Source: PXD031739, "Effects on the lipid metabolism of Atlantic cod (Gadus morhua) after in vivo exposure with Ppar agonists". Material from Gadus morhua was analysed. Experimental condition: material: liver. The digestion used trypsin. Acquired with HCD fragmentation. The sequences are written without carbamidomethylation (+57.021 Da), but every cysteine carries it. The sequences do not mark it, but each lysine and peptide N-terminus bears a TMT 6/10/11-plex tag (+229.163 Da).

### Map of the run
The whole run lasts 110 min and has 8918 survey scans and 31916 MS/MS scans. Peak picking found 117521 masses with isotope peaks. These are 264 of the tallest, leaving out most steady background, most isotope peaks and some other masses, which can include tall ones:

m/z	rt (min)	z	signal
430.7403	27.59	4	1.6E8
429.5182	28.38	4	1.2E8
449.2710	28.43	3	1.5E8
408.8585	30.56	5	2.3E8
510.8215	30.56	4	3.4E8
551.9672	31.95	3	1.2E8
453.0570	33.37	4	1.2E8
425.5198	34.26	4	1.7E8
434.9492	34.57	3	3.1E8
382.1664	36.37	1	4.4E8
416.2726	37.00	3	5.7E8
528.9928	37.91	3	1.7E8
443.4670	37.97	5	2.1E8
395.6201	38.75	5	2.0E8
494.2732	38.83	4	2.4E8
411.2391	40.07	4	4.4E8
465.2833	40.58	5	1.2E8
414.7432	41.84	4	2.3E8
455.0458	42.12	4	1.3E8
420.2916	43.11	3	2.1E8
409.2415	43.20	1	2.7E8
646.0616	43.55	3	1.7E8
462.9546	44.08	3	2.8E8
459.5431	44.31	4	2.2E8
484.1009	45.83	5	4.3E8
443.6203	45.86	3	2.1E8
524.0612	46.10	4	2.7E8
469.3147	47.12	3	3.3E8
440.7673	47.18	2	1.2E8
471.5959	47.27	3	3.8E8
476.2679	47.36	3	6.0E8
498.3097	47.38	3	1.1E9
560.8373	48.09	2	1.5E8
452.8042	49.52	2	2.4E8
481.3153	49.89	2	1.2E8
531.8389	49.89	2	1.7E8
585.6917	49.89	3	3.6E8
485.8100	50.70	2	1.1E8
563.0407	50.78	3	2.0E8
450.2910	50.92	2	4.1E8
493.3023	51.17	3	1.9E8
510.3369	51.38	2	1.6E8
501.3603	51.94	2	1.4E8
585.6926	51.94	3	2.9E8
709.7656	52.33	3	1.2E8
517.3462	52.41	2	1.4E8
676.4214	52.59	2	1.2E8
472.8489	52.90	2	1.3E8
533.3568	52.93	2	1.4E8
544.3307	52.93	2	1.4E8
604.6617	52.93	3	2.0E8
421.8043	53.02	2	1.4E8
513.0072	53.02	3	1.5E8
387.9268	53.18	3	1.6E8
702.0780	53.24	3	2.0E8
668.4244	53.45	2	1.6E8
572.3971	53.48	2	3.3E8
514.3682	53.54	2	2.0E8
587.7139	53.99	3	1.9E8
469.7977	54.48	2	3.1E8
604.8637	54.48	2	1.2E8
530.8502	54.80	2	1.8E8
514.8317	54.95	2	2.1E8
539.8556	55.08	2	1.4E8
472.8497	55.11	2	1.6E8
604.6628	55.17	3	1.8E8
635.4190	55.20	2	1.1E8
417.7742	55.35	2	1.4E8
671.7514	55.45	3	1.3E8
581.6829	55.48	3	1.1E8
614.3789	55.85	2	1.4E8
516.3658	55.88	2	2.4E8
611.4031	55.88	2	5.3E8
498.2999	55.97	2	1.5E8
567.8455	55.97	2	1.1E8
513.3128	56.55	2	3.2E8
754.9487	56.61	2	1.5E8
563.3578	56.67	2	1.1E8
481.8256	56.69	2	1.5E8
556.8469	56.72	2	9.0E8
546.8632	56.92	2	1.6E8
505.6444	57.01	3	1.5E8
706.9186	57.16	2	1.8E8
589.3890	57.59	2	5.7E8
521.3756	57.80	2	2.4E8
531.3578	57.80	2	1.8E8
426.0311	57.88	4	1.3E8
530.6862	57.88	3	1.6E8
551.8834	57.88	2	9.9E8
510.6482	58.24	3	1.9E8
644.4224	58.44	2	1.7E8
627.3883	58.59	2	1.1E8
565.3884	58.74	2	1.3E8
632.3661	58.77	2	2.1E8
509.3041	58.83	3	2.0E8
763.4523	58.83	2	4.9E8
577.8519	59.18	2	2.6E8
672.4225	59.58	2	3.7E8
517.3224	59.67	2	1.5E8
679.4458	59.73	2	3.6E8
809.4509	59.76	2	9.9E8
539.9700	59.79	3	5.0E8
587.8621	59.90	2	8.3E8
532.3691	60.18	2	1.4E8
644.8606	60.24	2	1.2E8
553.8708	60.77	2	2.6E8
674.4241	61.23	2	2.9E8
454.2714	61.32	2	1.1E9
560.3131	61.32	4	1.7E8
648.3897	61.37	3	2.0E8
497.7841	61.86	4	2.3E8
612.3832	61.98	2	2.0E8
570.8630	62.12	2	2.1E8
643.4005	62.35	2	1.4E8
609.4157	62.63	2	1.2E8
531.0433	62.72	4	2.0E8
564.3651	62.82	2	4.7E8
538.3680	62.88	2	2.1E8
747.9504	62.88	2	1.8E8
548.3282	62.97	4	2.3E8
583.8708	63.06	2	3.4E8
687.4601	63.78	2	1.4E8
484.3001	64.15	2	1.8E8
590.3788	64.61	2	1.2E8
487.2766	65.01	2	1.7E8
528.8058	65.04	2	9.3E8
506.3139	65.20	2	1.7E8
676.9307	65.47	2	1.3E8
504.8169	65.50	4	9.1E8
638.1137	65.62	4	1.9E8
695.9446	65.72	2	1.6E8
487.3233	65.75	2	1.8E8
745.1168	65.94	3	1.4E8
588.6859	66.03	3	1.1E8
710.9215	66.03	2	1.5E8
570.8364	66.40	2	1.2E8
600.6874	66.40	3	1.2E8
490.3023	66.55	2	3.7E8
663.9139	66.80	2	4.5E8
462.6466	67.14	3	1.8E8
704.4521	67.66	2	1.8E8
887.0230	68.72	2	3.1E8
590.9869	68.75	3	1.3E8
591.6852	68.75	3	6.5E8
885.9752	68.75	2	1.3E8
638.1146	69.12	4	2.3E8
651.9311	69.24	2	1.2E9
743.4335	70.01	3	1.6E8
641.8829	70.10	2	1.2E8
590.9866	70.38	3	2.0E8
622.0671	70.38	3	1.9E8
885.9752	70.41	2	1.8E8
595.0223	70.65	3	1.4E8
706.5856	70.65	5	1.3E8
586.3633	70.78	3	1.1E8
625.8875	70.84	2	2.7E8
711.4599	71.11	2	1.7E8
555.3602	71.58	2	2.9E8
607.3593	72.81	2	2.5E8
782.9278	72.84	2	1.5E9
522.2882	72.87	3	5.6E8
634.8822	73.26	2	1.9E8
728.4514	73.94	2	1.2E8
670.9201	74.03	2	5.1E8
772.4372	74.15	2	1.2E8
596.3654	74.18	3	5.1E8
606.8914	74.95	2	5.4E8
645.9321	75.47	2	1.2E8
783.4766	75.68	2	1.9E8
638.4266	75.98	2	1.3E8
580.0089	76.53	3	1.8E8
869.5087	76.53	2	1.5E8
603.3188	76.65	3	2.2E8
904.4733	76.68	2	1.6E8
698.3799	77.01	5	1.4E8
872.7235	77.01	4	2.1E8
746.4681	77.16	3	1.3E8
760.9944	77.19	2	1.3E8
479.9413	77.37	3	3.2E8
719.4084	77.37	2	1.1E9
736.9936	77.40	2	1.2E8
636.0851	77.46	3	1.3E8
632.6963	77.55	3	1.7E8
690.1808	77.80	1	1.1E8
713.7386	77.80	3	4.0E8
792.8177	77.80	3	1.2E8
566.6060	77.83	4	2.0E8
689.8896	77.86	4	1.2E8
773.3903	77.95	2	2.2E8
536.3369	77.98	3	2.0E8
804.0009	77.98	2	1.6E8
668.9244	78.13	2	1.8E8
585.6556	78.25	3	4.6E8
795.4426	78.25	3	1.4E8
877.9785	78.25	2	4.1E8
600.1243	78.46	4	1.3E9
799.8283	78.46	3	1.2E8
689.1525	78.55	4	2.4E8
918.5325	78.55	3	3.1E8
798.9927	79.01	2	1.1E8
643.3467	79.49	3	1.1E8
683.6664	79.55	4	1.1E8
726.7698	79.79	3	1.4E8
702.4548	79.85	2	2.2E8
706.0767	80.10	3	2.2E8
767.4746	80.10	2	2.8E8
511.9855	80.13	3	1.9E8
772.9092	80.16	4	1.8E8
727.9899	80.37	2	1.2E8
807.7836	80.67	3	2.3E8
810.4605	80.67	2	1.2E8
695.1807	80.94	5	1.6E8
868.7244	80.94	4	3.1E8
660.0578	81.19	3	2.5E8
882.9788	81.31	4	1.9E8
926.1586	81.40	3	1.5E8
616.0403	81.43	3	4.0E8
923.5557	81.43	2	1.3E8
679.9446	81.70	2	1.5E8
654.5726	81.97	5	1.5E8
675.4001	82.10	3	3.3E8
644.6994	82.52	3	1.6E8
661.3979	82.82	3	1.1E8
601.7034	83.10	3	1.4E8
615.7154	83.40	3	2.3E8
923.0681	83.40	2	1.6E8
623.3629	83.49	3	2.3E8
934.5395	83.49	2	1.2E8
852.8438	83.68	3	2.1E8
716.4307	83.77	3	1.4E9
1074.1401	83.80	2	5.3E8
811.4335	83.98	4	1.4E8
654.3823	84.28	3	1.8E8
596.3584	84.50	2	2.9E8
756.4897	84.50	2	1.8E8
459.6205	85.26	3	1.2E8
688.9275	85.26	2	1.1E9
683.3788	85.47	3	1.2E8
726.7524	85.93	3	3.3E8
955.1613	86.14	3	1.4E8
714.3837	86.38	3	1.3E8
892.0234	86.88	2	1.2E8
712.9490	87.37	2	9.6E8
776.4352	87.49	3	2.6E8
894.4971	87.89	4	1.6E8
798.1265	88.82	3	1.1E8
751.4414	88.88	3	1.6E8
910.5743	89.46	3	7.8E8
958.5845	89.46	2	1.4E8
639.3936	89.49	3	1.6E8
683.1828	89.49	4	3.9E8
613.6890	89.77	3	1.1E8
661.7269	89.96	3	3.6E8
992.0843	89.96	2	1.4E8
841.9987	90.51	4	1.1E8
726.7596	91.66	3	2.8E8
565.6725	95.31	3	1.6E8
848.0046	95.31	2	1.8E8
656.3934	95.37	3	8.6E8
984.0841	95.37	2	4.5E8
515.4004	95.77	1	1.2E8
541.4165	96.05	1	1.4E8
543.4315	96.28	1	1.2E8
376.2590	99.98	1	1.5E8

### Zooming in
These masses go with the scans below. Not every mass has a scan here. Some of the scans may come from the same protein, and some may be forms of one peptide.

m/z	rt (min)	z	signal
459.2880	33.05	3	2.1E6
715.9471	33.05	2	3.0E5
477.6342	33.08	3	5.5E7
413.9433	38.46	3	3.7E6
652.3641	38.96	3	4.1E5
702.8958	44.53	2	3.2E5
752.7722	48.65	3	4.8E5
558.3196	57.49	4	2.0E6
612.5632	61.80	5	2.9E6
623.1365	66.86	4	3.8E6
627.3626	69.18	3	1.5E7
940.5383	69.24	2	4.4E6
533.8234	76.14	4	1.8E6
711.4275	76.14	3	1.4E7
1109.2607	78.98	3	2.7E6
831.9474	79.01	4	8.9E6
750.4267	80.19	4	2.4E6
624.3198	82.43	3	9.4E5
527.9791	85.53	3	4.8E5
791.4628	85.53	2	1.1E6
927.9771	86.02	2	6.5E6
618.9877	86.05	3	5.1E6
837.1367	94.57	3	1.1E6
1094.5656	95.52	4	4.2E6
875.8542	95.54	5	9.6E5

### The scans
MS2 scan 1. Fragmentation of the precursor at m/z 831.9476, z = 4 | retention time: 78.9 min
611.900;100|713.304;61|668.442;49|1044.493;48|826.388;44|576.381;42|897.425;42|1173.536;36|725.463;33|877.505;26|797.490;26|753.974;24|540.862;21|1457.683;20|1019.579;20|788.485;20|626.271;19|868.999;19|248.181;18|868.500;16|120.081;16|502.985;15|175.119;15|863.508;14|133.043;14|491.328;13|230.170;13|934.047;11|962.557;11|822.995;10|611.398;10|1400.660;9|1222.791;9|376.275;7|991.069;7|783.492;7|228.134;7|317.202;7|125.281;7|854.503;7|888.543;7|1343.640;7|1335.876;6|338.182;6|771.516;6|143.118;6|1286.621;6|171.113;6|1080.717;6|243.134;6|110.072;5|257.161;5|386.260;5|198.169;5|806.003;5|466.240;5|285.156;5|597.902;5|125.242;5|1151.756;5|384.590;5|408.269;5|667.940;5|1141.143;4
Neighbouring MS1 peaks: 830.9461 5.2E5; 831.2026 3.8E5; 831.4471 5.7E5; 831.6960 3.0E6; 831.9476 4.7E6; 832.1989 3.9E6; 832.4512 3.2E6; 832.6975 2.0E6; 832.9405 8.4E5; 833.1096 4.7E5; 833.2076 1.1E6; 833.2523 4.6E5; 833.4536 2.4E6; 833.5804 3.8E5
Rank 1: SPKPIVAAINGSCLGGGLEFAISCQYR selected as M+1 0.99
Ions assigned:
611.900	b8++
713.304	y5+
668.442	b9++
1044.493	y8+
826.388	y6+
576.381	b7++
897.425	y7+
1173.536	y9+
725.463	b10++
877.505	b13++
797.490	b12++
753.974	b11++
540.862	b6++
1457.683	y13+
1019.579	b17++
788.485	b12-H2O++
626.271	y4+
868.999	b13-NH3++
868.500	b13-H2O++
120.081	Imm-F
175.119	y1+
133.043	Imm-C(cam)
491.328	b5++
230.170	tag ion
934.047	b14++
962.557	b15++
1400.660	y12+
1222.791	b8+
991.069	b16++
228.134	internal IN
317.202	b1+
1343.640	y11+
1335.876	b9+
338.182	y2+
771.516	b3+
143.118	internal VA-CO
1286.621	y10+
171.113	internal VA
1080.717	b6+
243.134	internal LE
386.260	b3++
466.240	y3+
285.156	internal ING
1151.756	b7+

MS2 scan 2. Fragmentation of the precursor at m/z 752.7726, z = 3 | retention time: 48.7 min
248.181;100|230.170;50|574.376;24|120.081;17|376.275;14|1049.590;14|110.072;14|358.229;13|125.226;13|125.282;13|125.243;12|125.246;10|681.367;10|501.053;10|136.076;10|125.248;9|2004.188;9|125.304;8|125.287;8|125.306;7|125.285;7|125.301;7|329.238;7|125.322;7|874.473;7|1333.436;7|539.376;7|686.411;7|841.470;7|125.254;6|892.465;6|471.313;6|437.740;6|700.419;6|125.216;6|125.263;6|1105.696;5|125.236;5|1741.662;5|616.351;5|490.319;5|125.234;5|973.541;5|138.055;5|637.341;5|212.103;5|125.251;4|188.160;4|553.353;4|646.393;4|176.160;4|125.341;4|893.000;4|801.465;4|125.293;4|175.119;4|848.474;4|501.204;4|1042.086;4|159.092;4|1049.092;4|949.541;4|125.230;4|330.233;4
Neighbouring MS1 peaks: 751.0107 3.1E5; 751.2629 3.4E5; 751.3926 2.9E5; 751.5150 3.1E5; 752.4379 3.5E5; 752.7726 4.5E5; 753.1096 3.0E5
Rank 1: QITQTYWSSKPTK selected as M+1 0.99
Ions assigned:
230.170	tag ion
574.376	y3+
376.275	y1+
358.229	b1+
136.076	Imm-Y
841.470	b10++
471.313	b2+
700.419	b4+
1105.696	y6+
553.353	y6++
646.393	y7++
893.000	y11++
801.465	b5+
159.092	Imm-W
949.541	y12++
330.233	a1+

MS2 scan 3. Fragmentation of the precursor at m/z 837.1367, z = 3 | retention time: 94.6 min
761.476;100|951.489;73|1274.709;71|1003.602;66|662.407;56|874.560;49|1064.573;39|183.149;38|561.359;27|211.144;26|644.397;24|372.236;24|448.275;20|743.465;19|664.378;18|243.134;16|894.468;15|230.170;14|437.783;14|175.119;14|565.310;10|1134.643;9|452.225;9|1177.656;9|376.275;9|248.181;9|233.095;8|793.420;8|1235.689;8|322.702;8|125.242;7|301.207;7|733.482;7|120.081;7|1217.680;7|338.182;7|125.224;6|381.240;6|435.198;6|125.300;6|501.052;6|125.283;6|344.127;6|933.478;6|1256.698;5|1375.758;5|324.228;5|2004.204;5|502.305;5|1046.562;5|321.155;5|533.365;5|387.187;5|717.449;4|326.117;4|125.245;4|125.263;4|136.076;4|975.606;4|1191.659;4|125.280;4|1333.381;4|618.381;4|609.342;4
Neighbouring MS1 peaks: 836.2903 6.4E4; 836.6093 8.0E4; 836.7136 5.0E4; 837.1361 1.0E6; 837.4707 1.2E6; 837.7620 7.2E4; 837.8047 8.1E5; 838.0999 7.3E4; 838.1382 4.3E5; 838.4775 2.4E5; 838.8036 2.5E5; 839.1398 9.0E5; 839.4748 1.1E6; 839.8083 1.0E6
Rank 1: AFITVLEMTPILGTEVINYR 0.99
Ions assigned:
761.476	b5+
951.489	y8+
1274.709	y11+
1003.602	b7+
662.407	b4+
874.560	b6+
1064.573	y9+
183.149	internal PI-CO
561.359	b3+
211.144	internal PI
644.397	b4-H2O+
448.275	b2+
743.465	b5-H2O+
664.378	y5+
243.134	internal LE
894.468	y7+
230.170	tag ion
175.119	y1+
565.310	y4+
1134.643	b8+
452.225	y3+
1177.656	y10+
233.095	internal MT
793.420	y6+
1235.689	b9+
301.207	b1+
733.482	a5+
120.081	Imm-F
1217.680	b9-H2O+
338.182	y2+
435.198	y3-NH3+
933.478	y8-H2O+
1256.698	y11-H2O+
1375.758	y12+
324.228	internal PIL
1046.562	y9-H2O+
321.155	y2-NH3+
533.365	a3+
387.187	internal GTEV
136.076	Imm-Y
975.606	a7+

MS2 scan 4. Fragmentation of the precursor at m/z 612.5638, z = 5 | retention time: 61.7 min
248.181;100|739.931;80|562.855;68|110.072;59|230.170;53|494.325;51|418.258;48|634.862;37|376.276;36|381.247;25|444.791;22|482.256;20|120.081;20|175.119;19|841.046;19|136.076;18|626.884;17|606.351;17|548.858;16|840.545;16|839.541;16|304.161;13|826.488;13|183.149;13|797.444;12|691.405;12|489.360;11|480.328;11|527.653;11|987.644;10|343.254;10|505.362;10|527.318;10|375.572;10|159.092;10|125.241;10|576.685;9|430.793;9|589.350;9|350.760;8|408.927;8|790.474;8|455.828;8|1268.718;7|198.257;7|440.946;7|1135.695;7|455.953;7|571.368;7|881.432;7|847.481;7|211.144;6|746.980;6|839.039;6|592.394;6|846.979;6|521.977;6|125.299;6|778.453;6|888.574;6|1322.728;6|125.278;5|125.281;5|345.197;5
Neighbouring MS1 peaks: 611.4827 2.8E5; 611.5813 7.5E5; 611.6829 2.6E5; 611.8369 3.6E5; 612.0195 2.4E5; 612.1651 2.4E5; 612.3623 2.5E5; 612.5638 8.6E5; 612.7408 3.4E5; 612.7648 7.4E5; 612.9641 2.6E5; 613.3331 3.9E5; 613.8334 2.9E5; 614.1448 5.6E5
Rank 1: KMGLVHQLVDPLGPGLKGPEER selected as M+1 0.99
Ions assigned:
739.931	y12++
562.855	b6++
110.072	Imm-H
230.170	tag ion
494.325	b5++
418.258	b7+++
634.862	y10++
444.791	b4++
175.119	y1+
626.884	b7++
606.351	y9++
304.161	y2+
183.149	internal PL-CO
797.444	y13++
691.405	y11++
527.653	b10+++ iso1
987.644	b5+
527.318	b10+++
375.572	b6+++
790.474	b10++
1268.718	y10+
455.953	b8+++
847.481	y14++ iso1
211.144	internal PL
846.979	y14++
888.574	b4+

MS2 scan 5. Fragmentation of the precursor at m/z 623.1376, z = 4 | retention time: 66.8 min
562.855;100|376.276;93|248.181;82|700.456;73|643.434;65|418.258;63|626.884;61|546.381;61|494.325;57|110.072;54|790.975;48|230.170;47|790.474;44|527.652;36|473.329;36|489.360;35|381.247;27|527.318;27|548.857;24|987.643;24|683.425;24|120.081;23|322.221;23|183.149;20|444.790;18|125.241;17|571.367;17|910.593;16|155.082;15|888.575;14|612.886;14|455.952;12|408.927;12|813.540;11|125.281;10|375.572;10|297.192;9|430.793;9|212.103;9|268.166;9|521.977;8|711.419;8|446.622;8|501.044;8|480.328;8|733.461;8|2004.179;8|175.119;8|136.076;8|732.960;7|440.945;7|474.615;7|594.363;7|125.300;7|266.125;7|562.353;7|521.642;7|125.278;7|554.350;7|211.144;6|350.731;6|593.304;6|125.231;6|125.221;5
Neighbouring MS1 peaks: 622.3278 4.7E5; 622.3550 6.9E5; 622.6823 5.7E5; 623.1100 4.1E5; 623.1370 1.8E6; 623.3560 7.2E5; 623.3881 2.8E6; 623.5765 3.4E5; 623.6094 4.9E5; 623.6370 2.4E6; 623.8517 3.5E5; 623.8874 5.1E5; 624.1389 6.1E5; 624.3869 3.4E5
Rank 1: KMGLVHQLVDPLGPGLK 0.99
Ions assigned:
562.855	b6++
376.276	y1+
700.456	y5+
643.434	y4+
418.258	b7+++
626.884	b7++
546.381	y3+
494.325	b5++
110.072	Imm-H
790.975	b10++ iso1
230.170	tag ion
790.474	b10++
527.652	b10+++ iso1
489.360	y2+
527.318	b10+++
987.643	b5+
683.425	b8++
322.221	y4++
183.149	internal PL-CO
444.790	b4++
910.593	y7+
155.082	internal GP
888.575	b4+
455.952	b8+++
813.540	y6+
375.572	b6+++
212.103	internal GPG
268.166	internal PLG
733.461	b9++ iso1
732.960	b9++
266.125	internal HQ
211.144	internal PL
350.731	y5++

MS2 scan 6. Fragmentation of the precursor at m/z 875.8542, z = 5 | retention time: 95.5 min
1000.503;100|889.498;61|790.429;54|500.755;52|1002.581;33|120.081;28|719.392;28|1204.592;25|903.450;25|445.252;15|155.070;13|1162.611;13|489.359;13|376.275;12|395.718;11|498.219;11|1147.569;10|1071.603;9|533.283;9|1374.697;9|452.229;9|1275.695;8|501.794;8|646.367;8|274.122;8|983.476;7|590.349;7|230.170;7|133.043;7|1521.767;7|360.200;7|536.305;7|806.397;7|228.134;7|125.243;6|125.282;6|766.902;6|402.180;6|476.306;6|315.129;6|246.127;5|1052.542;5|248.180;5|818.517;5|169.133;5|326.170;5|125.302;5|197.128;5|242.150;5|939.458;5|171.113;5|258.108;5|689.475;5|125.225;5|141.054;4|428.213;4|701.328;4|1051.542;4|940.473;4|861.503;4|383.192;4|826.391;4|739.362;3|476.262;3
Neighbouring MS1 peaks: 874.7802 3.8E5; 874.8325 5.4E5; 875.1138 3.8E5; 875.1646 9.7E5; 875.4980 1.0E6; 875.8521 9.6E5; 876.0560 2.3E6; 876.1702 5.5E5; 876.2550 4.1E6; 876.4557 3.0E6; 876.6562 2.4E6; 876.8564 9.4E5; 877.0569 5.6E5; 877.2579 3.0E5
Rank 1: FVNEAVLCLQEGILNSPVEGDIGAVFGLGFPPCLGGPFR 0.90
Ions assigned:
1000.503	y9+
889.498	b6+
790.429	b5+
500.755	y9++
1002.581	b7+
120.081	Imm-F
719.392	b4+
1204.592	y11+
903.450	y8+
1162.611	b8+
498.219	internal PVEGD
1147.569	y10+
533.283	y5+
1374.697	y13+
452.229	y8++
1275.695	b9+
646.367	y6+
274.122	internal LC
983.476	y9-NH3+
590.349	b3+
230.170	tag ion
133.043	Imm-C(cam)
1521.767	y14+
806.397	y7+
228.134	internal LN
402.180	internal CLQ
476.306	b2+
315.129	internal NEA
246.127	internal LC-CO
169.133	internal PV-CO
326.170	internal PVE
197.128	internal PV
242.150	internal LQ
171.113	internal AV
258.108	internal QE
428.213	internal LQEG
861.503	a6+
383.192	internal PVEG
476.262	y4+

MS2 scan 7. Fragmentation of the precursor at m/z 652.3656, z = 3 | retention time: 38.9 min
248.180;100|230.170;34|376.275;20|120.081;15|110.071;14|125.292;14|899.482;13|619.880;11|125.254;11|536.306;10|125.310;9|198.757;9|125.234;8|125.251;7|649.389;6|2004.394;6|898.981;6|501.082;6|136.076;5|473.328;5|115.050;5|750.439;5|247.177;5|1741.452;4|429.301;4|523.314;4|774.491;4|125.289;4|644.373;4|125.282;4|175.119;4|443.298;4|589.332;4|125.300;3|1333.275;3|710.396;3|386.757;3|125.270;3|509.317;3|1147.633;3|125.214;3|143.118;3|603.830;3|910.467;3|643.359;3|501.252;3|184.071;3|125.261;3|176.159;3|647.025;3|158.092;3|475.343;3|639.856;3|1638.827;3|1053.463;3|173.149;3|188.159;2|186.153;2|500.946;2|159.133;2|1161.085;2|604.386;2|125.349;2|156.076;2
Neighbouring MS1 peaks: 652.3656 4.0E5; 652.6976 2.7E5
Rank 1: KQGLCCTLCK 0.90
Ions assigned:
230.170	tag ion
376.275	y1+
536.306	y2+
649.389	y3+
750.439	y4+
523.314	b5++
443.298	b4++
710.396	b8++
386.757	b3++
910.467	y5+
1053.463	y6-NH3+

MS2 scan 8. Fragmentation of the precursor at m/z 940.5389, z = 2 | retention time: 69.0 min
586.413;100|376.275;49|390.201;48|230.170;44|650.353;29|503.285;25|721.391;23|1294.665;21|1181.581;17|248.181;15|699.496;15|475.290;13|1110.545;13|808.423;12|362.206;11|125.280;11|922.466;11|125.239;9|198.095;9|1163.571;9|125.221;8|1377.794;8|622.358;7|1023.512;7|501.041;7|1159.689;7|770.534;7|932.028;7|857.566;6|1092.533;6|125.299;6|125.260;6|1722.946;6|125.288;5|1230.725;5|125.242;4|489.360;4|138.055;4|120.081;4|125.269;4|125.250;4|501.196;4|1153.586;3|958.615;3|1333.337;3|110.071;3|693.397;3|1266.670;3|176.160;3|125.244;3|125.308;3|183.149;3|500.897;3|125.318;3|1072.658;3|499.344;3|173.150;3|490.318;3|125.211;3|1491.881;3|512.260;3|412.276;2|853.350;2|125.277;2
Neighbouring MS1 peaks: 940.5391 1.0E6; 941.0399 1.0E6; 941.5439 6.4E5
Rank 1: CIFASNTSALPIK 0.99
Ions assigned:
586.413	y3+
376.275	y1+
390.201	b1+
230.170	tag ion
650.353	b3+
503.285	b2+
721.391	b4+
1294.665	b10+
1181.581	b9+
699.496	y4+
475.290	a2+
1110.545	b8+
808.423	b5+
362.206	a1+
922.466	b6+
1163.571	b9-H2O+
1377.794	y11+
622.358	a3+
1023.512	b7+
1159.689	y9+
770.534	y5+
932.028	prec-NH3++
857.566	y6+
1092.533	b8-H2O+
1230.725	y10+
489.360	y2+
120.081	Imm-F
1153.586	a9+
958.615	y7+
693.397	a4+
1266.670	a10+
1072.658	y8+

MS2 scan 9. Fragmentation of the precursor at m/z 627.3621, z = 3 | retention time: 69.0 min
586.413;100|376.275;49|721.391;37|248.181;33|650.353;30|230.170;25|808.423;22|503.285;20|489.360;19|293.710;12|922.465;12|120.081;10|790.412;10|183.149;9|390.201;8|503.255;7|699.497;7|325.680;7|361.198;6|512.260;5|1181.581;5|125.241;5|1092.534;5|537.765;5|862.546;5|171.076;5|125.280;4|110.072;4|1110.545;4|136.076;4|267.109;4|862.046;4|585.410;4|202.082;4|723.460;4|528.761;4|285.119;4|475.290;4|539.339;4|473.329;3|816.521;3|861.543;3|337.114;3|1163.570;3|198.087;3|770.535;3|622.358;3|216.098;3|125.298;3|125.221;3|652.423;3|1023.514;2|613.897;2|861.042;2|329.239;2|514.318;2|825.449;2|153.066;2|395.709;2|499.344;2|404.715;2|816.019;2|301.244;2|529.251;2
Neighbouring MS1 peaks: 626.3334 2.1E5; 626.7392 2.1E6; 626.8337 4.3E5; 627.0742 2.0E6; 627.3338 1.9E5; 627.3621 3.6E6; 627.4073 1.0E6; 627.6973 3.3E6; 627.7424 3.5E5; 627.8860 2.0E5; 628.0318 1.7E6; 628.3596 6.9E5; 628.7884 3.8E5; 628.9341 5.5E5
Same neutral mass as scan 8, in a different charge state and at about the same time. Recurring here: scan 8's b7+, b8+, b9+, y1+, y2+, y3+, y4+ and y5+.
Rank 1: CIFASNTSALPIK 0.99
Ions assigned:
586.413	y3+
376.275	y1+
721.391	b4+
650.353	b3+
230.170	tag ion
808.423	b5+
503.285	b2+
489.360	y2+
293.710	y3++
922.465	b6+
120.081	Imm-F
790.412	b5-H2O+
390.201	b1+
699.497	y4+
1181.581	b9+
1092.534	b8-H2O+
1110.545	b8+
202.082	internal SN
475.290	a2+
1163.570	b9-H2O+
198.087	internal NT-H2O
770.535	y5+
622.358	a3+
216.098	internal NT
1023.514	b7+

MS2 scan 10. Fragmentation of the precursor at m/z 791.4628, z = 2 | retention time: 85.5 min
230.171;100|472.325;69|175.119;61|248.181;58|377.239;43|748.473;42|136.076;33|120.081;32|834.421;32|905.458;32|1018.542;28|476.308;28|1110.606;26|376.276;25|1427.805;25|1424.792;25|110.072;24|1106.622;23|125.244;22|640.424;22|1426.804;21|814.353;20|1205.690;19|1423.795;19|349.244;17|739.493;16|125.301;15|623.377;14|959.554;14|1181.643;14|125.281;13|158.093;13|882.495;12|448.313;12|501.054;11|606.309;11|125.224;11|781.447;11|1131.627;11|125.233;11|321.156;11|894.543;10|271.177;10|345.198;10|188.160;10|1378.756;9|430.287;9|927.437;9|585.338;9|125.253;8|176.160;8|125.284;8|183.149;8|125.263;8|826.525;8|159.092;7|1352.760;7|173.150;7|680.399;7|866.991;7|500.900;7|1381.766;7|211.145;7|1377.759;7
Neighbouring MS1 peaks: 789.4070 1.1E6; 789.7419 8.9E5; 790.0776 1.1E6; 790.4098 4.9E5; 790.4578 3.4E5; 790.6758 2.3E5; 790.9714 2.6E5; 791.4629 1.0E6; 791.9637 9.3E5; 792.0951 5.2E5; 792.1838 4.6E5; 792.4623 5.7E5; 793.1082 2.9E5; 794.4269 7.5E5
Rank 1: FVFGTTIDAILR 0.99
Ions assigned:
230.171	tag ion
472.325	y4+
175.119	y1+
377.239	b1+
120.081	Imm-F
476.308	b2+
1110.606	b8+
1106.622	y10+
1205.690	y11+
349.244	a1+
623.377	b3+
959.554	y9+
1181.643	b9+
158.093	y1-NH3+
882.495	b6+
448.313	a2+
781.447	b5+
271.177	y2-NH3+
680.399	b4+

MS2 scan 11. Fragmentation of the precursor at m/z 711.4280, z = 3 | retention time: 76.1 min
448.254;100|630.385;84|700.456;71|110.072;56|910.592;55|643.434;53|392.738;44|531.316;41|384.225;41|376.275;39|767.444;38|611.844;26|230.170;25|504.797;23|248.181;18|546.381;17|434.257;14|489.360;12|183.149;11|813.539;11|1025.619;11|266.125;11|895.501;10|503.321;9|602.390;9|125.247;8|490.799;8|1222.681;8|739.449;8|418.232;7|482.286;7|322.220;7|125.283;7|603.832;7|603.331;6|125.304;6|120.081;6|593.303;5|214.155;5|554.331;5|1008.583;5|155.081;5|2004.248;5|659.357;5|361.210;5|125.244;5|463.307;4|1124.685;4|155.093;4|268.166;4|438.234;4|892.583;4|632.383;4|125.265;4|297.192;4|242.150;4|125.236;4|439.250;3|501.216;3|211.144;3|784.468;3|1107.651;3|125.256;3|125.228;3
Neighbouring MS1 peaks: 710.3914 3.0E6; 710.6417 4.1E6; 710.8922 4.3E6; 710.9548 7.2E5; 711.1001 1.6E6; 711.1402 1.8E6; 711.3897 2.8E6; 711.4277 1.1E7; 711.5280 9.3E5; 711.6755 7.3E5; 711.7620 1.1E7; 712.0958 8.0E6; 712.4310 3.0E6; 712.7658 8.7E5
Against scan 5, this peptide measures about 357.26 Da lighter. The peaks in common include that scan's y1+, y2+, y3+, y4+, y4++, y5+, y6+ and y7+. Shifted by that mass, divided by the ion's charge: that scan's b4+ to 531.316 (b3+ here), b5+ to 630.385 (b4+ here), b6++ to 384.225 (b5++ here), b7++ to 448.254 (b6++ here), b8++ to 504.797 (b7++ here).
Rank 1: MGLVHQLVDPLGPGLK 0.99
Ions assigned:
448.254	b6++
630.385	b4+
700.456	y5+
110.072	Imm-H
910.592	y7+
643.434	y4+
531.316	b3+
384.225	b5++
376.275	y1+
767.444	b5+
611.844	b9++
230.170	tag ion
504.797	b7++
546.381	y3+
489.360	y2+
183.149	internal PL-CO
813.539	y6+
1025.619	y8+
266.125	internal HQ
895.501	b6+
503.321	a3+
602.390	a4+
1222.681	b9+
739.449	a5+
418.232	b2+
322.220	y4++
603.832	b9-NH3++ iso1
603.331	b9-NH3++
214.155	internal QL-CO
554.331	b8++
1008.583	b7+
155.081	internal GP
361.210	b1+
1124.685	y9+
268.166	internal PLG
242.150	internal QL
439.250	b6-H2O++
211.144	internal PL
1107.651	b8+

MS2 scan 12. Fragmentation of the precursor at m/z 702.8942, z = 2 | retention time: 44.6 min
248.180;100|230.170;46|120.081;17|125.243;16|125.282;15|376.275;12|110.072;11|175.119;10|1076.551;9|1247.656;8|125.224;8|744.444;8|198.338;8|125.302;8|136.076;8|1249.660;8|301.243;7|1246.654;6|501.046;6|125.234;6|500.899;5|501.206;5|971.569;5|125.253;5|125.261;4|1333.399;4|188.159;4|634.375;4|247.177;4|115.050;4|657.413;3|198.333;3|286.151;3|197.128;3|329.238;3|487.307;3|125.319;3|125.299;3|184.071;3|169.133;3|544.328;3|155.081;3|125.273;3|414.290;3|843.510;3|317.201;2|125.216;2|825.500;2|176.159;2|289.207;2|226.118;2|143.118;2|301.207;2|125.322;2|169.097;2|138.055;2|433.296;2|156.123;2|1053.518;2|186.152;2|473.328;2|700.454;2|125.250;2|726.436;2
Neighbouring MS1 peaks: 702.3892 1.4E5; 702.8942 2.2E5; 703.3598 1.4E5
Rank 1: VNTLSVQMQR 0.90
Ions assigned:
230.170	tag ion
175.119	y1+
1076.551	y9+
744.444	b5+
301.243	a1+
971.569	b7+
657.413	b4+
286.151	y2-NH3+
329.238	b1+
544.328	b3+
843.510	b6+
825.500	b6-H2O+
726.436	b5-H2O+

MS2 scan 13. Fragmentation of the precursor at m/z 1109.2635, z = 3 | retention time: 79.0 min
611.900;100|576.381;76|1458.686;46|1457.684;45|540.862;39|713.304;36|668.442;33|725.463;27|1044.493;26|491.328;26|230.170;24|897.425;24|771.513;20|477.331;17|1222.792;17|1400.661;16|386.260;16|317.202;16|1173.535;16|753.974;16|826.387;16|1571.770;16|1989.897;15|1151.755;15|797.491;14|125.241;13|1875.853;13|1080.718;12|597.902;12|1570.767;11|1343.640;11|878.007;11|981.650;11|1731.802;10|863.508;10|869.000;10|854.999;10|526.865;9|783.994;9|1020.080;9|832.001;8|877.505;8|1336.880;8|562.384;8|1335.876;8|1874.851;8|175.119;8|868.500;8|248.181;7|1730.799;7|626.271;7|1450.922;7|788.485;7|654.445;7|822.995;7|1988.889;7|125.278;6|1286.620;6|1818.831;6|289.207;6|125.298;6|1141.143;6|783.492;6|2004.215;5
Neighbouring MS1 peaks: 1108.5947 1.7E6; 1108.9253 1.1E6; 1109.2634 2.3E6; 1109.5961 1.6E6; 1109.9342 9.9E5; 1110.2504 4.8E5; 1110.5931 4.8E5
Rank 1: SPKPIVAAINGSCLGGGLEFAISCQYR selected as M+2 0.99
Ions assigned:
611.900	b8++
576.381	b7++
1458.686	y13+ iso1
1457.684	y13+
540.862	b6++
713.304	y5+
668.442	b9++
725.463	b10++
1044.493	y8+
491.328	b5++
230.170	tag ion
897.425	y7+
771.513	b3+
1222.792	b8+
1400.661	y12+
386.260	b3++
317.202	b1+
1173.535	y9+
753.974	b11++
826.387	y6+
1571.770	y14+ iso1
1989.897	y18+ iso1
1151.755	b7+
797.491	b12++
1875.853	y17+ iso1
1080.718	b6+
1570.767	y14+
1343.640	y11+
878.007	b13++ iso1
981.650	b5+
1731.802	y15+ iso1
869.000	b13-NH3++
877.505	b13++
1336.880	b9+ iso1
1335.876	b9+
1874.851	y17+
175.119	y1+
868.500	b13-H2O++
1730.799	y15+
626.271	y4+
788.485	b12-H2O++
1988.889	y18+
1286.620	y10+
289.207	a1+

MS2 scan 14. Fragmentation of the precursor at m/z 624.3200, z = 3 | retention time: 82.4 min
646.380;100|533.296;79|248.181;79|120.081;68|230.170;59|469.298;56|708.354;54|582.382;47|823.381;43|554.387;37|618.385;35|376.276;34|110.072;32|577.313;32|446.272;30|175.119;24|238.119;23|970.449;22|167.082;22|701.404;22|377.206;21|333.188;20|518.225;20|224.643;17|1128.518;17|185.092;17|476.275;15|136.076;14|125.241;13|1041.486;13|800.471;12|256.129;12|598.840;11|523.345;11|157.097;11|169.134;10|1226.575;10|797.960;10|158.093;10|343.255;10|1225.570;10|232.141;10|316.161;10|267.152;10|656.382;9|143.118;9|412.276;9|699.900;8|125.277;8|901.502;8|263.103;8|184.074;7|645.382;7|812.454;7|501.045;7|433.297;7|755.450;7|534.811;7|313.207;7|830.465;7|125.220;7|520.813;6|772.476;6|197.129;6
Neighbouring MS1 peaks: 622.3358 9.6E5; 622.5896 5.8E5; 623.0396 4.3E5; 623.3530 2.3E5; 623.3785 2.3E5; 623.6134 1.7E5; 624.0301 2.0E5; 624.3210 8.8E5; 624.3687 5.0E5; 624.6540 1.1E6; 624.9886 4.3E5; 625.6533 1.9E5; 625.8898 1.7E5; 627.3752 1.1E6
Rank 1: M[Oxidation]VGIPSAFDMMLTGR 0.99
Ions assigned:
646.380	b4+
533.296	b3+
120.081	Imm-F
230.170	tag ion
469.298	b3-CH4SO+
708.354	y6+
582.382	b4-CH4SO+
823.381	y7+
618.385	a4+
577.313	y5+
446.272	y4+
175.119	y1+
238.119	internal PSA-H2O
970.449	y8+
167.082	internal PS-H2O
377.206	b1+
333.188	y3+
518.225	internal PSAFD
1128.518	y10+
185.092	internal PS
476.275	b2+
1041.486	y9+
256.129	internal PSA
157.097	internal VG
1226.575	y11+ iso1
158.093	y1-NH3+
1225.570	y11+
232.141	y2+
316.161	y3-NH3+
412.276	b2-CH4SO+
901.502	b7+
263.103	internal FD
812.454	b6-H2O+
830.465	b6+

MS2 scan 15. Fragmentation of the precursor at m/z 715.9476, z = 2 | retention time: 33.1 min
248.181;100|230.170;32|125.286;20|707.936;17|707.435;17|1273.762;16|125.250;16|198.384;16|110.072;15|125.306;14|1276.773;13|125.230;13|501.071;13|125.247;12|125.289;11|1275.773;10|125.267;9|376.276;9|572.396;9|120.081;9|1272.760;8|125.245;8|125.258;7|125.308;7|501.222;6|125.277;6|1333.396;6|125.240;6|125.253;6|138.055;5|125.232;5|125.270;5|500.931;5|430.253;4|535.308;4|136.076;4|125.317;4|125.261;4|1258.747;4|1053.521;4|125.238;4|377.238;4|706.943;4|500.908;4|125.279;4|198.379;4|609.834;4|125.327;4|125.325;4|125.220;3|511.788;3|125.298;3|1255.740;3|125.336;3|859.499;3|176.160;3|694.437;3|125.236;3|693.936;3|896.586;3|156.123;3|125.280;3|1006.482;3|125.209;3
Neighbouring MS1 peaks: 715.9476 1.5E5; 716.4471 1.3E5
Rank 1: FGTPARPVK 0.90
Ions assigned:
230.170	tag ion
707.936	prec-NH3++ iso1
707.435	prec-NH3++
376.276	y1+
572.396	y3+
120.081	Imm-F
430.253	b6++
535.308	b3+
377.238	b1+
706.943	prec-H2O++
859.499	b6+
896.586	y6+

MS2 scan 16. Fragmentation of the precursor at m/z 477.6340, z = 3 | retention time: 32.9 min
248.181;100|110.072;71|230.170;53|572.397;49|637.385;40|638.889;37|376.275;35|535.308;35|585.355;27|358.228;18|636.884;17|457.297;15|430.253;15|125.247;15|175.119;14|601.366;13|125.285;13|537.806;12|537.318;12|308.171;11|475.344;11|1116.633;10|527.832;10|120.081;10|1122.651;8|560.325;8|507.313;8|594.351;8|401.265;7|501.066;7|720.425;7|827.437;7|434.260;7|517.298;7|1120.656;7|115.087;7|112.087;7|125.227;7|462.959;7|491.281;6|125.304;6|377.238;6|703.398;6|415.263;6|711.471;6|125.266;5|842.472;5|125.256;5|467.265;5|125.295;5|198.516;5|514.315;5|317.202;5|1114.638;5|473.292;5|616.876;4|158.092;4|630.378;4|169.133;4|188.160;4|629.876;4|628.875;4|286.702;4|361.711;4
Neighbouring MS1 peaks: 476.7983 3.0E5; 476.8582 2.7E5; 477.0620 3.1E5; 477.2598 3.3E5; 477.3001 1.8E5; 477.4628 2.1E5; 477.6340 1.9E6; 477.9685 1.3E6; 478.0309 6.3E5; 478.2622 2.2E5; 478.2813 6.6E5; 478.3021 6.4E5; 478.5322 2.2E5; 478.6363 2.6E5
The same neutral mass as scan 15, in a different charge state and at about the same time. Shared peaks include that scan's b1+, b3+, b6++, y1+ and y3+.
Rank 1: FGTPARPVK 0.99
Ions assigned:
230.170	tag ion
572.397	y3+
376.275	y1+
535.308	b3+
430.253	b6++
475.344	y2+
527.832	y8++
120.081	Imm-F
507.313	a3+
434.260	b2+
517.298	b3-H2O+
112.087	Imm-R-NH3
377.238	b1+
703.398	b5+
711.471	y4-NH3+
842.472	b6-NH3+
286.702	y3++

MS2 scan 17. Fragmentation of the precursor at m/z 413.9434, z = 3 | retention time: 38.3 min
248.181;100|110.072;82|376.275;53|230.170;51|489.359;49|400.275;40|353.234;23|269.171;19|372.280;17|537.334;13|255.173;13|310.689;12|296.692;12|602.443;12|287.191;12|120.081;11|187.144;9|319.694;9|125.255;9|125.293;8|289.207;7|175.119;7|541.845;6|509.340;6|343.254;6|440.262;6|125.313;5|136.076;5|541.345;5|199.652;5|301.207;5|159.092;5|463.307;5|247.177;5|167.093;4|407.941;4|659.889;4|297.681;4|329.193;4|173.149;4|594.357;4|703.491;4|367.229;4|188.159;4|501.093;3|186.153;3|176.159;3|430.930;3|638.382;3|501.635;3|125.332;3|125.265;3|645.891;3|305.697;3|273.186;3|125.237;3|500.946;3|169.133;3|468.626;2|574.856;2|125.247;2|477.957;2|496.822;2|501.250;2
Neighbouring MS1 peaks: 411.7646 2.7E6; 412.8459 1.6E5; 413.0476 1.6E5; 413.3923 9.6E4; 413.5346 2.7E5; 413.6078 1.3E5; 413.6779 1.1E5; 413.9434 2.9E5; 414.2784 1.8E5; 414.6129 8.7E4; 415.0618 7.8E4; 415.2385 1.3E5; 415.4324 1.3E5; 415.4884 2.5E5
Rank 1: GIHTILK 0.99
Ions assigned:
110.072	Imm-H
376.275	y1+
230.170	tag ion
489.359	y2+
400.275	b2+
269.171	b3++
372.280	a2+
537.334	b3+
310.689	b4-H2O++
602.443	y3+
287.191	b1+
319.694	b4++
509.340	a3+
407.941	prec-H2O+++
703.491	y4+
367.229	b5-H2O++
638.382	b4+

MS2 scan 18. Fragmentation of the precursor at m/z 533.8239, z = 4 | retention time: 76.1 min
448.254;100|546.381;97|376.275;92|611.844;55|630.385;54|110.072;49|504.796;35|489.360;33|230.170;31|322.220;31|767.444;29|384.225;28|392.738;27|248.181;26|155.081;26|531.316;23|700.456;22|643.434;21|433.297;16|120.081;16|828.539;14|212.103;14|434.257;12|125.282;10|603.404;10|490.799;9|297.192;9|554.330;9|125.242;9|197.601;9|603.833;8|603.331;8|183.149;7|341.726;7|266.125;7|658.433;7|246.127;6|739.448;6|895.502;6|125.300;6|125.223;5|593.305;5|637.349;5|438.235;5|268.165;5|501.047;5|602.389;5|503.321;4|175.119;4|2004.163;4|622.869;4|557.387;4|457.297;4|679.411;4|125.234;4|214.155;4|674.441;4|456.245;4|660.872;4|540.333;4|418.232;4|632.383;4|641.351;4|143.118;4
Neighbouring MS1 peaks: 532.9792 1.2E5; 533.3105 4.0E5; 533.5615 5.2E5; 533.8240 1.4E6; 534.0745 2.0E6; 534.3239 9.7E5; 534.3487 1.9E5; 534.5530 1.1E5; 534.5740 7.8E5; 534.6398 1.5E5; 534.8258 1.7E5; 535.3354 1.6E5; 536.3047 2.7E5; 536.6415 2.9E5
Same neutral mass as scan 11, in a different charge state and at about the same time. The peaks in common include scan 11's b8++, b9++, y1+, y2+, y3+, y4+, y4++ and y5+.
Rank 1: MGLVHQLVDPLGPGLK 0.99
Ions assigned:
448.254	b6++
546.381	y3+
376.275	y1+
611.844	b9++
630.385	b4+
110.072	Imm-H
504.796	b7++
489.360	y2+
230.170	tag ion
322.220	y4++
767.444	b5+
384.225	b5++
155.081	internal GP
531.316	b3+
700.456	y5+
643.434	y4+
212.103	internal GPG
554.330	b8++
603.833	b9-NH3++ iso1
603.331	b9-NH3++
266.125	internal HQ
739.448	a5+
895.502	b6+
268.165	internal PLG
602.389	a4+
503.321	a3+
456.245	internal QLVD
418.232	b2+

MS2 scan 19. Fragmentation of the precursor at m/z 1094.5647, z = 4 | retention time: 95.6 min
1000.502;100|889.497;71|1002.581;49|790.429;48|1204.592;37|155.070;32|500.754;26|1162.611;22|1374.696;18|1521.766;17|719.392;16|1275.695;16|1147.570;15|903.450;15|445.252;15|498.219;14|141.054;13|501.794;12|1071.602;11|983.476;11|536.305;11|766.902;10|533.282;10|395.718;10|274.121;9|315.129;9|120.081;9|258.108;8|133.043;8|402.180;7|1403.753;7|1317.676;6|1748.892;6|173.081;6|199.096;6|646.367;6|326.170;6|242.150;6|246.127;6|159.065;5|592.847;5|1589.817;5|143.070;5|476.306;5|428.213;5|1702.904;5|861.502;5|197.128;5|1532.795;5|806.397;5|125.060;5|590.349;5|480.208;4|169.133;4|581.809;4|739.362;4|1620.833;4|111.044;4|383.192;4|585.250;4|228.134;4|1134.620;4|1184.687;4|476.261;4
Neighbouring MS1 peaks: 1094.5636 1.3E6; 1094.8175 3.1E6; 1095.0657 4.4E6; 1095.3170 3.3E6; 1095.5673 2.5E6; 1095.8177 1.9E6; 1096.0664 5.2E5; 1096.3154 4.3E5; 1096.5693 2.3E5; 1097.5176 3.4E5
Same neutral mass as scan 6, in a different charge state and at about the same time. The peaks in common include that scan's y7+, y8+, y9+, y9++, y10+, y11+, y13+ and y14+.
Rank 1: FVNEAVLCLQEGILNSPVEGDIGAVFGLGFPPCLGGPFR 0.99
Ions assigned:
1000.502	y9+
889.497	b6+
1002.581	b7+
790.429	b5+
1204.592	y11+
500.754	y9++
1162.611	b8+
1374.696	y13+
1521.766	y14+
719.392	b4+
1275.695	b9+
1147.570	y10+
903.450	y8+
498.219	internal PVEGD
983.476	y9-NH3+
533.282	y5+
274.121	internal LC
315.129	internal NEA
120.081	Imm-F
258.108	internal QE
133.043	Imm-C(cam)
402.180	internal CLQ
1403.753	b10+
1317.676	y12+
1748.892	y17+
646.367	y6+
326.170	internal PVE
242.150	internal LQ
246.127	internal LC-CO
1589.817	b12+
476.306	b2+
428.213	internal LQEG
1702.904	b13+
861.502	a6+
197.128	internal PV
1532.795	b11+
806.397	y7+
590.349	b3+
169.133	internal PV-CO
1620.833	y15+
383.192	internal PVEG
228.134	internal LN
1134.620	a8+
476.261	y4+

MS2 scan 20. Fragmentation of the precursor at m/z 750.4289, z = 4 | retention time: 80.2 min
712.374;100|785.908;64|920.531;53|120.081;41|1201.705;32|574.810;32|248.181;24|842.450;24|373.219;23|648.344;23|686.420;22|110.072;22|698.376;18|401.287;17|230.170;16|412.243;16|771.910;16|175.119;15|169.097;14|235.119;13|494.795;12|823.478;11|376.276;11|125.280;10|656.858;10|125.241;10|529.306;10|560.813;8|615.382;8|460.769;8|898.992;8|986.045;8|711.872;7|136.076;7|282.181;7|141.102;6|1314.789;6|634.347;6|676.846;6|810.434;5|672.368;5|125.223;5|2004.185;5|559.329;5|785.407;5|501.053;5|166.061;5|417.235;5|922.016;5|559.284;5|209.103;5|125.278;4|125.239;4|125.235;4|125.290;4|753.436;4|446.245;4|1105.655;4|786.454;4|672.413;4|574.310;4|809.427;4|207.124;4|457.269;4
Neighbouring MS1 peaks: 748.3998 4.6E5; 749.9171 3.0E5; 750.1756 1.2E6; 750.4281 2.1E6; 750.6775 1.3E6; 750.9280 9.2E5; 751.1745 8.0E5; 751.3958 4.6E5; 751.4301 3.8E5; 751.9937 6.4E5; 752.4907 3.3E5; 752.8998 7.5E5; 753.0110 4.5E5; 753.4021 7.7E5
Rank 1: KGSQECFQFILPALPHAVDLLR selected as M+1 0.99
Ions assigned:
712.374	b8++
785.908	b9++
920.531	y8+
120.081	Imm-F
1201.705	y11+
574.810	b6++
842.450	b10++
648.344	b7++
686.420	y6+
110.072	Imm-H
401.287	y3+
230.170	tag ion
412.243	y7++
175.119	y1+
169.097	internal PA
235.119	internal PH
494.795	b5++
823.478	y7+
615.382	y5+
460.769	y8++
898.992	b11++
282.181	internal LPA
141.102	internal PA-CO
1314.789	y12+
209.103	internal HA
207.124	internal PH-CO

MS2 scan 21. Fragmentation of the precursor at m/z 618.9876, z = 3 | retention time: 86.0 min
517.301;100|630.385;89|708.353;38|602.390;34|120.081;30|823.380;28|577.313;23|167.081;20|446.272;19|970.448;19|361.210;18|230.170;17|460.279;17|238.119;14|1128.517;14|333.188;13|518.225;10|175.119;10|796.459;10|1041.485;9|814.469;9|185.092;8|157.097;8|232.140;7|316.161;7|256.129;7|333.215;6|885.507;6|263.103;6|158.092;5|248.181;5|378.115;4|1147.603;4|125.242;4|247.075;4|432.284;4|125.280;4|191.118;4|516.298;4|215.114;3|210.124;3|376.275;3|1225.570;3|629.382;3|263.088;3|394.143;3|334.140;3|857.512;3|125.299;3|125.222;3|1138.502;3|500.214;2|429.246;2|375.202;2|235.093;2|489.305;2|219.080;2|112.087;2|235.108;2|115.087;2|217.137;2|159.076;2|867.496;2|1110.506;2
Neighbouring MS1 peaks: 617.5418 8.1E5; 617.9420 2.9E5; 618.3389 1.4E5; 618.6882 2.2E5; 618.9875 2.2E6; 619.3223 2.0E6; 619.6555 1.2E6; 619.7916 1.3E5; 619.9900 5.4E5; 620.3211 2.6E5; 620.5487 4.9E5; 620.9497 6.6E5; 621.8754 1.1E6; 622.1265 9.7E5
Compared with scan 14, the neutral mass is about 16.00 Da lighter. The peaks in common include scan 14's y4+, y5+, y6+, y7+, y8+, y9+, y10+ and y11+. Moved by the same mass: that scan's b1+ to 361.210, b2+ to 460.279, b3+ to 517.301, b4+ to 630.385, b6+ to 814.469.
Rank 1: MVGIPSAFDMMLTGR 0.99
Ions assigned:
517.301	b3+
630.385	b4+
708.353	y6+
602.390	a4+
120.081	Imm-F
823.380	y7+
577.313	y5+
167.081	internal PS-H2O
446.272	y4+
970.448	y8+
361.210	b1+
230.170	tag ion
460.279	b2+
238.119	internal PSA-H2O
1128.517	y10+
333.188	y3+
518.225	internal PSAFD
175.119	y1+
796.459	b6-H2O+
1041.485	y9+
814.469	b6+
185.092	internal PS
157.097	internal VG
232.140	y2+
316.161	y3-NH3+
256.129	internal PSA
333.215	a1+
885.507	b7+
263.103	internal FD
158.092	y1-NH3+
378.115	internal DMM
1147.603	b9+
247.075	internal DM
432.284	a2+
215.114	y2-NH3+
1225.570	y11+
263.088	internal MM
394.143	internal FDM
334.140	internal AFD
857.512	a7+
429.246	y4-NH3+
235.093	internal MM-CO
489.305	a3+
219.080	internal DM-CO
112.087	Imm-R-NH3
235.108	internal FD-CO
159.076	internal SA
867.496	b7-H2O+
1110.506	y10-H2O+

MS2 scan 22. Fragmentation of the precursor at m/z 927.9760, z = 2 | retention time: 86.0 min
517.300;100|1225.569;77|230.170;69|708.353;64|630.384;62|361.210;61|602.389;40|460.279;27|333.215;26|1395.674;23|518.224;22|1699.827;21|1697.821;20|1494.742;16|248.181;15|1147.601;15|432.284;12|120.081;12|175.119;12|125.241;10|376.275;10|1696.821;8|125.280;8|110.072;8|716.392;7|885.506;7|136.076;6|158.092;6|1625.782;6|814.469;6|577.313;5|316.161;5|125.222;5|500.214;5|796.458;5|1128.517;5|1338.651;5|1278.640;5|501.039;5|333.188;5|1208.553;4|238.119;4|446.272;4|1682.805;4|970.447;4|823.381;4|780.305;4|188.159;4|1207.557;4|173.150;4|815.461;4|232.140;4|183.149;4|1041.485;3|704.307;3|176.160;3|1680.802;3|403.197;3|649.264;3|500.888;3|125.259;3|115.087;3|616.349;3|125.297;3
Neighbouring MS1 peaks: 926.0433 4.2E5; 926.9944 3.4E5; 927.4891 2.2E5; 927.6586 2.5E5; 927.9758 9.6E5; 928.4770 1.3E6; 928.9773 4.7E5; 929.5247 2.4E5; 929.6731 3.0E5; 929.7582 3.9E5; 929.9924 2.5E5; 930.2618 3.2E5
Same neutral mass as scan 21, at another charge and at about the same time. Shared peaks include scan 21's y4+, y5+, y6+, y7+, y8+, y9+, y10+ and y11+.
Rank 1: MVGIPSAFDMMLTGR 0.99
Ions assigned:
517.300	b3+
1225.569	y11+
230.170	tag ion
708.353	y6+
630.384	b4+
361.210	b1+
602.389	a4+
460.279	b2+
333.215	a1+
1395.674	y13+
518.224	internal PSAFD
1494.742	y14+
1147.601	b9+
432.284	a2+
120.081	Imm-F
175.119	y1+
885.506	b7+
158.092	y1-NH3+
814.469	b6+
577.313	y5+
316.161	y3-NH3+
796.458	b6-H2O+
1128.517	y10+
1338.651	y12+
1278.640	b10+
333.188	y3+
1208.553	y11-NH3+
446.272	y4+
970.447	y8+
823.381	y7+
1207.557	y11-H2O+
232.140	y2+
1041.485	y9+
403.197	internal PSAF
649.264	internal PSAFDM

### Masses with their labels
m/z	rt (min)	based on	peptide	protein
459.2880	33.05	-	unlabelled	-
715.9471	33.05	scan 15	FGTPARPVK	hadhab
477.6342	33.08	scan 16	FGTPARPVK	hadhab
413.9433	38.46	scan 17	GIHTILK	hadhab
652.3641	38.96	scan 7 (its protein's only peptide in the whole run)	KQGLCCTLCK	Diacylglycerol kinase (A0A8C5FNX3) (rests on one peptide)
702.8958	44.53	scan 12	VNTLSVQMQR	hadhab
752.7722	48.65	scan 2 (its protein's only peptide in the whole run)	QITQTYWSSKPTK selected as M+1	thbs1b (rests on one peptide)
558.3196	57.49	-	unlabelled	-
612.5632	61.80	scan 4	KMGLVHQLVDPLGPGLKGPEER selected as M+1	hadhab
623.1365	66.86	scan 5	KMGLVHQLVDPLGPGLK	hadhab
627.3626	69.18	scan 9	CIFASNTSALPIK	hadhab
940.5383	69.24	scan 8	CIFASNTSALPIK	hadhab
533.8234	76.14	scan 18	MGLVHQLVDPLGPGLK	hadhab
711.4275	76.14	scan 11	MGLVHQLVDPLGPGLK	hadhab
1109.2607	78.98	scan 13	SPKPIVAAINGSCLGGGLEFAISCQYR selected as M+2	hadhab
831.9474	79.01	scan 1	SPKPIVAAINGSCLGGGLEFAISCQYR selected as M+1	hadhab
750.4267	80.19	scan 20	KGSQECFQFILPALPHAVDLLR selected as M+1	gphna
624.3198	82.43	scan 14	M[Oxidation]VGIPSAFDMMLTGR	hadhab
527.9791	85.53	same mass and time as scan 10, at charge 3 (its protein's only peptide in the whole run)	FVFGTTIDAILR	thbs1b (rests on one peptide)
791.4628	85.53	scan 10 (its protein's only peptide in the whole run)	FVFGTTIDAILR	thbs1b (rests on one peptide)
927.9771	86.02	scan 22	MVGIPSAFDMMLTGR	hadhab
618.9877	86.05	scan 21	MVGIPSAFDMMLTGR	hadhab
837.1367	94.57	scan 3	AFITVLEMTPILGTEVINYR	gphna
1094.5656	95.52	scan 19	FVNEAVLCLQEGILNSPVEGDIGAVFGLGFPPCLGGPFR	hadhab
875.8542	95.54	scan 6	FVNEAVLCLQEGILNSPVEGDIGAVFGLGFPPCLGGPFR	hadhab

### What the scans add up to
- Scans 1, 4, 5, 6, 8, 9, 11, 12, 13, 14, 15, 16, 17, 18, 19, 21 and 22: 10 peptides of enoyl-CoA hydratase (hadhab, A0A8C5A7Y3). These scans cover residues 61-70, 133-159, 191-205, 214-235, 354-362, 384-390, 470-482 and 681-719 of its 763 residues.
- Scans 2 and 10: 2 peptides of Thrombospondin-1 (thbs1b, A0A8C4ZKN4). These scans cover residues 215-226 and 1045-1057 of its 1194 residues.
- Scans 3 and 20: 2 peptides of Gephyrin a (gphna, A0A8C5B4M0). These scans cover residues 179-200 and 442-461 of its 880 residues.